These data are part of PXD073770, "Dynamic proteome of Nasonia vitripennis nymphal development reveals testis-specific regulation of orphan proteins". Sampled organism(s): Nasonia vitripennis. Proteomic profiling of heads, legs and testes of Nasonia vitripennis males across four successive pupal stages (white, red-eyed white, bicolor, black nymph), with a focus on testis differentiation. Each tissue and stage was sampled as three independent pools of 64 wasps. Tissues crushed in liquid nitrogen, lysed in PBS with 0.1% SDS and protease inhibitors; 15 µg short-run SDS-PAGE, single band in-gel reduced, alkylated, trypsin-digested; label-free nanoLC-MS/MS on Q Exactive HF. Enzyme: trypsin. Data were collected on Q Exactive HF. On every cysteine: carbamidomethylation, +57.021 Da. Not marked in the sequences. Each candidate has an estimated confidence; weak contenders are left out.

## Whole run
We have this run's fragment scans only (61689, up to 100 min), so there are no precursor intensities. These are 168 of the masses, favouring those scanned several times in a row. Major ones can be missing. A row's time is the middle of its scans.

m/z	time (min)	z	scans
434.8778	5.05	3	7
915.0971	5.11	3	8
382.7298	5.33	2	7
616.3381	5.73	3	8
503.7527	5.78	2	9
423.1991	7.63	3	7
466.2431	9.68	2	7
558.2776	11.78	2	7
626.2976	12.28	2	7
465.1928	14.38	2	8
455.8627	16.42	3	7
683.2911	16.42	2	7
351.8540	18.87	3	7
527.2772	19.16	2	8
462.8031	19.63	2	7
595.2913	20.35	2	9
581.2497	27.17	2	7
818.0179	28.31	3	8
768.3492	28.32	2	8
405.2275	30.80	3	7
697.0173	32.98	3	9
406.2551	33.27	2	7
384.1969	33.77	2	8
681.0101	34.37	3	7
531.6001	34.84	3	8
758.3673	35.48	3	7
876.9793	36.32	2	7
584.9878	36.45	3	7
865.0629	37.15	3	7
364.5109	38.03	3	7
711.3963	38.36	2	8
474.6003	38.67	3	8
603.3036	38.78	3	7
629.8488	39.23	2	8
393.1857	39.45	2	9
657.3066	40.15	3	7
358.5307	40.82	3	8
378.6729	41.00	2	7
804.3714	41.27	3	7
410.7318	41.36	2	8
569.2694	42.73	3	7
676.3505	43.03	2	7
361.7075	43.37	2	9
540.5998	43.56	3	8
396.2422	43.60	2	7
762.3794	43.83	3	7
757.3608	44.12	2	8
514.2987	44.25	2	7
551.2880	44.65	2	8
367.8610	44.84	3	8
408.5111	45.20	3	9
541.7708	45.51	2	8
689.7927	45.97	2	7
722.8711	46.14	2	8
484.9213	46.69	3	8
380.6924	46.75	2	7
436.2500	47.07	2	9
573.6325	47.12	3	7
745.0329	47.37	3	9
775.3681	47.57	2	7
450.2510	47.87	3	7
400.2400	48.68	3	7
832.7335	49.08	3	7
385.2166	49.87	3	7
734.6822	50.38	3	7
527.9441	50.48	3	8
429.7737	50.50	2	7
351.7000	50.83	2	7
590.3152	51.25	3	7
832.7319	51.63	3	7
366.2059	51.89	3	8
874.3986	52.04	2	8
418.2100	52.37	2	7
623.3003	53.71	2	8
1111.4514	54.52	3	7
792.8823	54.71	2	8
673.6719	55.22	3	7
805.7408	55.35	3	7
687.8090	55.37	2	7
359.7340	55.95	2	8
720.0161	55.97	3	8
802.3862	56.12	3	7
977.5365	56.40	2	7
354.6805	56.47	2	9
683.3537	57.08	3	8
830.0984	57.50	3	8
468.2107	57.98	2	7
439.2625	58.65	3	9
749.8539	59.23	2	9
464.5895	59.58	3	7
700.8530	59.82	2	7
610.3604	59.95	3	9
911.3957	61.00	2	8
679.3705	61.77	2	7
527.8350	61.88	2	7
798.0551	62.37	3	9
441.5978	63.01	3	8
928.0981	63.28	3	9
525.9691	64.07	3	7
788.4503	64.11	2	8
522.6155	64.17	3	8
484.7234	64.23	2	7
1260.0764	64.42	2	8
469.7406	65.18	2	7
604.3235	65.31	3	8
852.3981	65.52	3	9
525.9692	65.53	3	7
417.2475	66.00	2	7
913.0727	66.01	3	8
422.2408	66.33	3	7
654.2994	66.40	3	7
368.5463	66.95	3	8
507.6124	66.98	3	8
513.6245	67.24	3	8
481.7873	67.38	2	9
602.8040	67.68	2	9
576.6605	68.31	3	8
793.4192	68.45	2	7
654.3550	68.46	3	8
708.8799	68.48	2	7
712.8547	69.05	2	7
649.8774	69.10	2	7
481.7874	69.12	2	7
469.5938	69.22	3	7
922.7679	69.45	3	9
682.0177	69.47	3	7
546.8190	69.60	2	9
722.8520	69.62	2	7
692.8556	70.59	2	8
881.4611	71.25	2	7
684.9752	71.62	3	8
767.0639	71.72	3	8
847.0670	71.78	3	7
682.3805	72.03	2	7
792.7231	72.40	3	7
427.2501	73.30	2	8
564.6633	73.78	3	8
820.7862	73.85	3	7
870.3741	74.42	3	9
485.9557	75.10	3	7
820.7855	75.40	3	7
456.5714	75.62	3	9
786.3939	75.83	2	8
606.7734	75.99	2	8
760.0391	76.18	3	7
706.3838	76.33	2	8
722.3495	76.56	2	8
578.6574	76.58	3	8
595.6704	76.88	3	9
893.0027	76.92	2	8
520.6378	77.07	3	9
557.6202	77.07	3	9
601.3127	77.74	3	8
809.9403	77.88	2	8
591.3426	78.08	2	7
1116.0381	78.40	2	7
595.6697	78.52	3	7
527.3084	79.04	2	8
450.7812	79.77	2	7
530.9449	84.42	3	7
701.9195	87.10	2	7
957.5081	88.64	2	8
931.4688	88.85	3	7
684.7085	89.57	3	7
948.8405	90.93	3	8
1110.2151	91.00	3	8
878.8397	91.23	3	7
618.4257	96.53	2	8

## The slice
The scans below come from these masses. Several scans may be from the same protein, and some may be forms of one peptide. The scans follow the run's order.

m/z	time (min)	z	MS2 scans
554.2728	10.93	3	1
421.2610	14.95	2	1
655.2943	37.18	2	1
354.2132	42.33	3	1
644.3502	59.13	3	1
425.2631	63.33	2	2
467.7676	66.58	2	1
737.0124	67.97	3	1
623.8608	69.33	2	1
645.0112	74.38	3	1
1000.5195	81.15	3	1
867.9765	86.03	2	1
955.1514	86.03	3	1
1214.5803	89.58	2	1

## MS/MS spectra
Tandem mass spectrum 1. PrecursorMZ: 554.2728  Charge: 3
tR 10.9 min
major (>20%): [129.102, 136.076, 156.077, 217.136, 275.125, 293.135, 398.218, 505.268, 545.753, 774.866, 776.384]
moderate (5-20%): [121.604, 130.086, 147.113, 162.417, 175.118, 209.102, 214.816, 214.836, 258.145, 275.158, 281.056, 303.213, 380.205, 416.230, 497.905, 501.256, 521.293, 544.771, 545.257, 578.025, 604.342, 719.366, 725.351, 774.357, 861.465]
Top hit: IGHDKGNYGDVSDRK 99%
From: Polypeptide N-acetylgalactosaminyltransferase (A0A7M7IZG8)
Explained peaks: y1-H2O 129.102; y1-NH3 130.086; imm Y 136.076; y1 147.113; y2 303.213; y4 505.268; y5 604.342; y6 719.366; y14(2+) 774.357; y7 776.384

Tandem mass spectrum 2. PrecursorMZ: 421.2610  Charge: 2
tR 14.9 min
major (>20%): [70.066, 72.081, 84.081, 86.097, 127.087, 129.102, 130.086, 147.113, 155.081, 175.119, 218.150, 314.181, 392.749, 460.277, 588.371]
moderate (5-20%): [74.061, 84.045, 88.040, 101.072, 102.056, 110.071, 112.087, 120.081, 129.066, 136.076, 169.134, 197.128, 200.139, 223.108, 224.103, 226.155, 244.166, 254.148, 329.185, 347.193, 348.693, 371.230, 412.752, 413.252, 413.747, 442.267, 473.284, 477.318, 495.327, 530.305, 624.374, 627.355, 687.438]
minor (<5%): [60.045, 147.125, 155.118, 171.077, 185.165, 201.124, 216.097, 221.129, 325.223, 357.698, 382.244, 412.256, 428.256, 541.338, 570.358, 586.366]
Top hit: GPVKLEAK 99%
From: Activator of Hsp90 ATPase AHSA1-like N-terminal domain-containing protein (100114424, A0A7M7LMP7)
Explained peaks: imm P 70.066; imm V 72.081; imm E-H2O 84.045; imm K-NH3 84.081; imm L/I 86.097; imm E 102.056; a2 127.087; y1-H2O 129.102; y1-NH3 130.086; y1 147.113; b2 155.081; internal PV-CO 169.134; internal PV 197.128; y2-H2O 200.139; y2-NH3 201.124; y2 218.150; a3 226.155; b3 254.148; internal PVK 325.223; y3-H2O 329.185; y3 347.193; internal KLE 371.230; b4 382.244; y7(2+) 392.749; precursor-H2O(2+) 412.256; y4-H2O 442.267; y4 460.277; b5-H2O 477.318; b5 495.327; y5-H2O 570.358; y5 588.371; b6 624.374; y6 687.438

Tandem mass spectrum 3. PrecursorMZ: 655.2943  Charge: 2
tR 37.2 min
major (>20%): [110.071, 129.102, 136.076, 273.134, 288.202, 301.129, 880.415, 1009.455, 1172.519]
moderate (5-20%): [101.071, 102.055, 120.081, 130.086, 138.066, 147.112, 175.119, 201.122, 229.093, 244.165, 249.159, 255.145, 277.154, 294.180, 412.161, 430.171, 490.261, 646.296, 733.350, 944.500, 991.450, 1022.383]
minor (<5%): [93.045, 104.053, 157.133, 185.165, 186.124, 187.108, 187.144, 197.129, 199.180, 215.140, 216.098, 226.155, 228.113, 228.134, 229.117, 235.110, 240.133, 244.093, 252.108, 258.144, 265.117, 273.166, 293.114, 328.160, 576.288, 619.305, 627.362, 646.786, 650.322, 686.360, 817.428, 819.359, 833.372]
Top hit: HYEFNESDLR 99%
From: Dynein heavy chain, cytoplasmic (A0A7M7QMQ3)
Explained peaks: imm E 102.055; imm H 110.071; imm F 120.081; imm Y 136.076; y1 175.119; internal DL-CO 201.122; internal NE-CO 216.098; internal DL 229.117; internal NE 244.093; internal YE-CO 265.117; a2 273.134; y2 288.202; internal YE 293.114; b2 301.129; b3-H2O 412.161; b3 430.171; y4 490.261; y5 619.305; precursor-NH3(2+) 646.786; y6 733.350; y7 880.415; y8-H2O 991.450; y8 1009.455; b8 1022.383; y9 1172.519

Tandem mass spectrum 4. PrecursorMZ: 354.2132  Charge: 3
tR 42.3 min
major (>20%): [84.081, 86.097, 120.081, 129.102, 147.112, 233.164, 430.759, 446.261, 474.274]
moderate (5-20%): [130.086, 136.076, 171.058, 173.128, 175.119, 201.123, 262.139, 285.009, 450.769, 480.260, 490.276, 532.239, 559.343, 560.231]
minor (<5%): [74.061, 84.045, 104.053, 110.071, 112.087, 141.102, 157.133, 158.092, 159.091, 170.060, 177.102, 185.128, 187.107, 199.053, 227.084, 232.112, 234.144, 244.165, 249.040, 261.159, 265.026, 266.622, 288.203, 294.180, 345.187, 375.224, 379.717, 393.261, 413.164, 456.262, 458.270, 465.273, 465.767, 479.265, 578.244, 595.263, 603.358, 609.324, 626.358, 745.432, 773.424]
Top hit: LSTRLPAFR 99%
From: Dynein heavy chain, cytoplasmic (A0A7M7QMQ3)
Explained peaks: imm T 74.061; imm L/I 86.097; imm R-NH3 112.087; imm F 120.081; y1-NH3 158.092; a2 173.128; y1 175.119; b2 201.123; internal STR 345.187; y7(2+) 430.759; b4 458.270; y8-H2O(2+) 465.273; y8(2+) 474.274; y4 490.276; y5 603.358

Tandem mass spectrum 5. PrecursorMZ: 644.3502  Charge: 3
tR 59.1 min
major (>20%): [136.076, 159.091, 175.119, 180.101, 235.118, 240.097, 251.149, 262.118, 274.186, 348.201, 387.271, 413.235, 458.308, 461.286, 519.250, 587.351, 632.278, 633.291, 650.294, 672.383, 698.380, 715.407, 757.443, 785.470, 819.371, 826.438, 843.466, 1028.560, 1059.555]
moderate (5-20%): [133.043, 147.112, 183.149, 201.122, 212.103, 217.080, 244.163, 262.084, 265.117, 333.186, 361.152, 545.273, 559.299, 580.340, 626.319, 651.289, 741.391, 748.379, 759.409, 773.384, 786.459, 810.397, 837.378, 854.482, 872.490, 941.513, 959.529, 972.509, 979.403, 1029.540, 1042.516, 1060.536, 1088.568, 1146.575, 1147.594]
Top hit: IPHIPNLSSEQQEALVR 99%
From: Dynein heavy chain, cytoplasmic (A0A7M7QMQ3)
Explained peaks: y1 175.119; a2 183.149; internal LS 201.122; internal PN 212.103; internal SE 217.080; internal PH 235.118; internal HI 251.149; y2 274.186; b3 348.201; y3 387.271; y7-H2O(2+) 413.235; y4 458.308; b4 461.286; internal PHIPN 559.299; y5 587.351; b6 672.383; y6-NH3 698.380; y6 715.407; b7 785.470; y7-NH3 826.438; y7 843.466; b8-H2O 854.482; b8 872.490; b9-H2O 941.513; b9 959.529; y8 972.509; y9-NH3 1042.516; b10 1088.568; y10 1146.575
Apparently also in the isolation window: KCDVFWNCWNGEASR, charge 3, m/z 643.61; its peaks: y3 333.186; y5 519.250; y6 633.291; b5 650.294; y7 819.371; y8 979.403

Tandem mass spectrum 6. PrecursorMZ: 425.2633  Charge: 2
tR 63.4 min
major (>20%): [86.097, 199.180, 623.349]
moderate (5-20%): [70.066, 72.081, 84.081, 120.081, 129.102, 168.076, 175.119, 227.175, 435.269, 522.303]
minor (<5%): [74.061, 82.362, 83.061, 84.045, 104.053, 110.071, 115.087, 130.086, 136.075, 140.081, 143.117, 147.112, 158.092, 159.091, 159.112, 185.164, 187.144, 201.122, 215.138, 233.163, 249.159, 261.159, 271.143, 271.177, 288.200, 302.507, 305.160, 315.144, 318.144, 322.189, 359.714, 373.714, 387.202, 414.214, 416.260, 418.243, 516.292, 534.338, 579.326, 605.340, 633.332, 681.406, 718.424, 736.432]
Top hit: LLTSFLR 99%
From: Dynein heavy chain, cytoplasmic (A0A7M7QMQ3)
Explained peaks: imm T 74.061; imm L/I 86.097; imm F 120.081; y1-NH3 158.092; y1 175.119; internal LT-CO 187.144; a2 199.180; internal LT 215.138; b2 227.175; internal FL-CO 233.163; internal FL 261.159; y2-NH3 271.177; y2 288.200; y6-H2O(2+) 359.714; precursor-H2O(2+) 416.260; y3-NH3 418.243; y3 435.269; y4 522.303; y5-H2O 605.340; y5 623.349; y6-H2O 718.424; y6 736.432

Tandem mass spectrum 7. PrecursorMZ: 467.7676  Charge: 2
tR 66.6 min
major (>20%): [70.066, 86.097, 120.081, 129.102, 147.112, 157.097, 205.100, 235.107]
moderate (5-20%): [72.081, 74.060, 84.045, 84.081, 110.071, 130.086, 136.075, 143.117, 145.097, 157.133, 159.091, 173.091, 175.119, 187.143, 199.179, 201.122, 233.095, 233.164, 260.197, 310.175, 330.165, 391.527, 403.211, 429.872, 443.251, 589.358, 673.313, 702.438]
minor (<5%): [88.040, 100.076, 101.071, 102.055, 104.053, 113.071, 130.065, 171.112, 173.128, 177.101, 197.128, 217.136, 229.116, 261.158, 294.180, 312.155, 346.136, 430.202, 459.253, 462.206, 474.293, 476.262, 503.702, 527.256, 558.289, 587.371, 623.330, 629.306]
Top hit: TMLSELIK 99%
From: Dynein heavy chain, cytoplasmic (A0A7M7QMQ3)
Explained peaks: a1 74.060; imm E-H2O 84.045; imm K-NH3 84.081; imm L/I 86.097; imm E 102.055; imm M 104.053; y1-H2O 129.102; y1-NH3 130.086; y1 147.112; a2 205.100; b2 233.095; y2 260.197; internal LSE-H2O 312.155; internal LSE 330.165; internal LSEL 443.251; precursor-NH3(2+) 459.253; y5 589.358; y6 702.438
Apparently also in the isolation window: M[+15.9949]RVPEWIDIVK, charge 3, m/z 467.92; its peaks: b3 403.211; y4 474.293; y5 587.371; b5 629.306

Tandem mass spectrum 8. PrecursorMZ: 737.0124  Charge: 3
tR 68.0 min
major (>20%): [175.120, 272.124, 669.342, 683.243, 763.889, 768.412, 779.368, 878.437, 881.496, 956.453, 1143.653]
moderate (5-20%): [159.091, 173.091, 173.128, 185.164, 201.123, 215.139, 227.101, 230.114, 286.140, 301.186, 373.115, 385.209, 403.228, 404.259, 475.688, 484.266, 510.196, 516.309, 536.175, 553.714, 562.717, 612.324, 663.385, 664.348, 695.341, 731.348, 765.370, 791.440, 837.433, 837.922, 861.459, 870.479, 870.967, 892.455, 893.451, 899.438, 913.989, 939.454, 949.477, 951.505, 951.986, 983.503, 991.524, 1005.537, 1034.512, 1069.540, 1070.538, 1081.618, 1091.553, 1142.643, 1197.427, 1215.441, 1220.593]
Top hit: CPDYFPSTCSLLVGQATHR 99%
From: Dynein heavy chain, cytoplasmic (A0A7M7QMQ3)
Explained peaks: y1 175.120; internal PST 286.140; b3 373.115; y4 484.266; b4 536.175; y5 612.324; y6 669.342; b5 683.243; precursor-NH3(3+) 731.348; y14(2+) 763.889; y7 768.412; y15(2+) 837.433; y8 881.496; y10 1081.618; b10-H2O 1197.427; b10 1215.441

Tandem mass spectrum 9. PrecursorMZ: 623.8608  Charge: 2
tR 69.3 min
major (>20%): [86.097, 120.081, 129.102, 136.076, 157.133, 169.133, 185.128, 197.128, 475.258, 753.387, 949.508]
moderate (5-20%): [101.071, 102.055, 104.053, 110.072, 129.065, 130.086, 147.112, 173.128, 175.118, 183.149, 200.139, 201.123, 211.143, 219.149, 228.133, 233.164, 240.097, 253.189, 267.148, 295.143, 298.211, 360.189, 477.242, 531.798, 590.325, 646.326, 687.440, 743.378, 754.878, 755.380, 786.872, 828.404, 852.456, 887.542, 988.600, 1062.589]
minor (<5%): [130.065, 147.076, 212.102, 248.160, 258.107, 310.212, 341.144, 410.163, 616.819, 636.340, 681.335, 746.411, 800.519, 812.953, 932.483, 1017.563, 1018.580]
Top hit: LALPVYLNSTR 99%
From: Dynein heavy chain, cytoplasmic (A0A7M7QMQ3)
Explained peaks: imm L/I 86.097; imm Y 136.076; a2 157.133; internal PV-CO 169.133; y1 175.118; internal LP-CO 183.149; b2 185.128; internal PV 197.128; internal LN-CO 200.139; internal LP 211.143; internal LN 228.133; b3 298.211; internal LPV 310.212; internal PVY 360.189; y8(2+) 475.258; y4 477.242; y9(2+) 531.798; y5 590.325; y6 753.387; y7 852.456; y8-NH3 932.483; y8 949.508; y9 1062.589

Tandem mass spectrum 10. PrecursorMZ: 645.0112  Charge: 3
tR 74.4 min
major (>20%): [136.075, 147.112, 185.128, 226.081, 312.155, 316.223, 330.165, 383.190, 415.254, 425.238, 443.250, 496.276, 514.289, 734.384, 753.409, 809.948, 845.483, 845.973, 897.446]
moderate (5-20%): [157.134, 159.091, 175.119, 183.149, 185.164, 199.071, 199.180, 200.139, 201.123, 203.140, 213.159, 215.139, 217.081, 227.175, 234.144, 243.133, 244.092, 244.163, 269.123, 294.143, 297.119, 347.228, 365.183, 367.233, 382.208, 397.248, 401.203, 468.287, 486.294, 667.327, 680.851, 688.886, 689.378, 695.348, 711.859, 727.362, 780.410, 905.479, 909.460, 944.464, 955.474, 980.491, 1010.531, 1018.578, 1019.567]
Top hit: ENALERPILYSNWLSK 99%
From: Dynein heavy chain, cytoplasmic (A0A7M7QMQ3)
Explained peaks: imm Y 136.075; y1 147.112; imm W 159.091; b2-H2O 226.081; y2 234.144; b2 244.092; b3-H2O 297.119; y3 347.228; y11(2+) 688.886; b6-H2O 695.348; y6 734.384; y12(2+) 753.409; y13(2+) 809.948; y7 897.446; b8-H2O 905.479; y8 1010.531; b9-H2O 1018.578

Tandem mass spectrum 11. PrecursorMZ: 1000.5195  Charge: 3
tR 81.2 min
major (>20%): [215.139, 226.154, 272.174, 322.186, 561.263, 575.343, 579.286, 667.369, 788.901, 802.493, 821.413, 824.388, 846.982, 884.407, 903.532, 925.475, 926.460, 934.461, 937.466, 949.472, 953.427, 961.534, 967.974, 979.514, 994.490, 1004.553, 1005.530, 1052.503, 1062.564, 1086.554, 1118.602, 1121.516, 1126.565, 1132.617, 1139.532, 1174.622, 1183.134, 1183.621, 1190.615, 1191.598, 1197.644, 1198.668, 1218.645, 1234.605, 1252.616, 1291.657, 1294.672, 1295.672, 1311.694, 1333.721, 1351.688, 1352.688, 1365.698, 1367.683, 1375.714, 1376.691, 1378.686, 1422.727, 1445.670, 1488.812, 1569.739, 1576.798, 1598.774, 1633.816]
Top hit: PAPSNQTEQVSLLGPTSTQIQEIQEFR as its M+1 isotope 90%
Explained peaks: y2 322.186; y4 579.286; y13(2+) 788.901; y6 821.413; y7 949.472; b9 953.427; precursor-NH3(3+) 994.490; b10 1052.503; y8 1062.564; b11-H2O 1121.516; b11 1139.532; y9 1190.615; b12-H2O 1234.605; b12 1252.616; y10 1291.657; b13 1365.698; y11 1378.686; b14 1422.727; y13 1576.798; y14 1633.816

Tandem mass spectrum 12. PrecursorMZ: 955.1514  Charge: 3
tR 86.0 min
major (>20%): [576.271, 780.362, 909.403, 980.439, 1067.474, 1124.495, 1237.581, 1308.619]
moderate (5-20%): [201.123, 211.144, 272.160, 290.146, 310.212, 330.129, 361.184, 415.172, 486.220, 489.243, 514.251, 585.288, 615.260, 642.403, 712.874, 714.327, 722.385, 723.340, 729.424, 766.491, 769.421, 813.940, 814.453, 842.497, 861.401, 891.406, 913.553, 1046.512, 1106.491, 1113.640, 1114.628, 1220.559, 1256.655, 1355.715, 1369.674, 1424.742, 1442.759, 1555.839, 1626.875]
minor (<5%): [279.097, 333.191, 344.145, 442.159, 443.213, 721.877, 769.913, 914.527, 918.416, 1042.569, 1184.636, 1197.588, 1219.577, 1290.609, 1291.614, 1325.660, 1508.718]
Top hit: VDDLAAEFGKPIVSIAIGSAEGFSQADR 99%
From: Dynein heavy chain, cytoplasmic (A0A7M7QMQ3)
Explained peaks: internal SI 201.123; internal PI 211.144; internal SIA 272.160; y2 290.146; internal PIV 310.212; b3 330.129; internal FGK 333.191; internal DDL 344.145; y3 361.184; b4 443.213; y4 489.243; b5 514.251; y5 576.271; b6 585.288; b14-H2O(2+) 712.874; b7 714.327; b14(2+) 721.877; b14(2+) 13C 722.385; y6 723.340; b15-H2O(2+) 769.421; b15-NH3(2+) 769.913; y7 780.362; b16(2+) 813.940; b8 861.401; y8-H2O 891.406; y8 909.403; b9 918.416; y9 980.439; b10 1046.512; y10 1067.474; y11-H2O 1106.491; y11 1124.495; y12-H2O 1219.577; y12-NH3 1220.559; y12 1237.581; b12 1256.655; y13-H2O 1290.609; y13-H2O 13C 1291.614; y13 1308.619; b13 1355.715; b14-H2O 1424.742; b14 1442.759; y15 1508.718; b15 1555.839; b16 1626.875

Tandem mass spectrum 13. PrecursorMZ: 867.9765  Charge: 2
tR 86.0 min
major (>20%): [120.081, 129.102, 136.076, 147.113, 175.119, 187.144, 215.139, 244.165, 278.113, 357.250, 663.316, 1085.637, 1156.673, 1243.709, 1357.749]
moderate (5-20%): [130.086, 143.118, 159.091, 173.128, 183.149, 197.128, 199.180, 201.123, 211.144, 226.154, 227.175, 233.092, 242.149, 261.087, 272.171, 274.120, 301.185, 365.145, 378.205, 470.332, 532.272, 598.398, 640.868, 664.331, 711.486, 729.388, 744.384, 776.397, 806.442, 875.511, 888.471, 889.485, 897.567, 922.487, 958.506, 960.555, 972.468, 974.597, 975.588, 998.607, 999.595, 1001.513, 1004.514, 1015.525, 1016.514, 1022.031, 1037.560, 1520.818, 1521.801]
Top hit: TLYNSASTWLQLLPK 99%
From: Dynein heavy chain, cytoplasmic (A0A7M7QMQ3)
Explained peaks: y1-H2O 129.102; y1-NH3 130.086; imm Y 136.076; y1 147.113; imm W 159.091; internal LP-CO 183.149; a2 187.144; b2-H2O 197.128; internal LL-CO 199.180; internal LP 211.144; b2 215.139; y2-H2O 226.154; internal LL 227.175; internal LQ 242.149; y2 244.165; internal YN 278.113; y3 357.250; internal YNS 365.145; b3 378.205; y4 470.332; y5 598.398; y6 711.486; y7 897.567; y8 998.607; y9 1085.637; y10 1156.673; y11 1243.709; y12 1357.749; y13 1520.818

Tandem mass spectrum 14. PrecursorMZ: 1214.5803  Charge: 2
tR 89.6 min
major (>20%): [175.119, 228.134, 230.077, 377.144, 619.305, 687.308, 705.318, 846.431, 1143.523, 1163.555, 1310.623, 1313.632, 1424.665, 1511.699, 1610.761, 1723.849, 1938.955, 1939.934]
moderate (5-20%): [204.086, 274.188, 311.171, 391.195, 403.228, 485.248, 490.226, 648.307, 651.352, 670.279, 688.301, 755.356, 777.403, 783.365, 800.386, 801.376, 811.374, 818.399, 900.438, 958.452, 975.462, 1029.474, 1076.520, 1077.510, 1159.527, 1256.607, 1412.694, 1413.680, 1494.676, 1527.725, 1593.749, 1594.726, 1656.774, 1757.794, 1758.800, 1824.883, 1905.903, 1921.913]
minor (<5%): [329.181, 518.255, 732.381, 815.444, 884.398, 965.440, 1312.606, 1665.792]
Top hit: DNFINTIVSNFSTENITDEVR 99%
From: Dynein heavy chain, cytoplasmic (A0A7M7QMQ3)
Explained peaks: y1 175.119; internal IN 228.134; b2 230.077; y2 274.188; internal INT-H2O 311.171; internal INT 329.181; b3 377.144; y3 403.228; b4 490.226; y4 518.255; y5 619.305; b6-H2O 687.308; b6-NH3 688.301; b6 705.318; y6 732.381; b7-H2O 800.386; b7-NH3 801.376; b7 818.399; y7 846.431; b8-NH3 900.438; y8-NH3 958.452; y8 975.462; y9 1076.520; y10 1163.555; y11 1310.623; y12 1424.665; y13-NH3 1494.676; y13 1511.699; y14-NH3 1593.749; y14 1610.761; y15 1723.849; y16 1824.883; y17-NH3 1921.913; y17 1938.955

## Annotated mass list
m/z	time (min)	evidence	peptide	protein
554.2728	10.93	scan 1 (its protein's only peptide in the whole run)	IGHDKGNYGDVSDRK	Polypeptide N-acetylgalactosaminyltransferase (A0A7M7IZG8) (rests on one peptide)
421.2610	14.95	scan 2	GPVKLEAK	Activator of Hsp90 ATPase AHSA1-like N-terminal domain-containing protein (A0A7M7LMP7)
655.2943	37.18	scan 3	HYEFNESDLR	Dynein heavy chain, cytoplasmic (A0A7M7QMQ3)
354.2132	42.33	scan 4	LSTRLPAFR	Dynein heavy chain, cytoplasmic (A0A7M7QMQ3)
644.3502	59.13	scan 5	IPHIPNLSSEQQEALVR	Dynein heavy chain, cytoplasmic (A0A7M7QMQ3)
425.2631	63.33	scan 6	LLTSFLR	Dynein heavy chain, cytoplasmic (A0A7M7QMQ3)
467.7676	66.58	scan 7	TMLSELIK	Dynein heavy chain, cytoplasmic (A0A7M7QMQ3)
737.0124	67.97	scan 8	CPDYFPSTCSLLVGQATHR	Dynein heavy chain, cytoplasmic (A0A7M7QMQ3)
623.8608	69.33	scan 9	LALPVYLNSTR	Dynein heavy chain, cytoplasmic (A0A7M7QMQ3)
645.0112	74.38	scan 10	ENALERPILYSNWLSK	Dynein heavy chain, cytoplasmic (A0A7M7QMQ3)
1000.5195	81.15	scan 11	PAPSNQTEQVSLLGPTSTQIQEIQEFR as its M+1 isotope	-
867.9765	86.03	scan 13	TLYNSASTWLQLLPK	Dynein heavy chain, cytoplasmic (A0A7M7QMQ3)
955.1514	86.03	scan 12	VDDLAAEFGKPIVSIAIGSAEGFSQADR	Dynein heavy chain, cytoplasmic (A0A7M7QMQ3)
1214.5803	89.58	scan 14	DNFINTIVSNFSTENITDEVR	Dynein heavy chain, cytoplasmic (A0A7M7QMQ3)

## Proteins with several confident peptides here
- Scans 3, 4, 5, 6, 7, 8, 9, 10, 12, 13 and 14: 11 peptides of Dynein heavy chain, cytoplasmic (A0A7M7QMQ3). These scans cover residues 2859-2874, 3117-3135, 3340-3360, 3916-3941, 4051-4078, 4200-4209, 4260-4266, 4380-4394, 4451-4458 and 4606-4616 of its 4650 residues.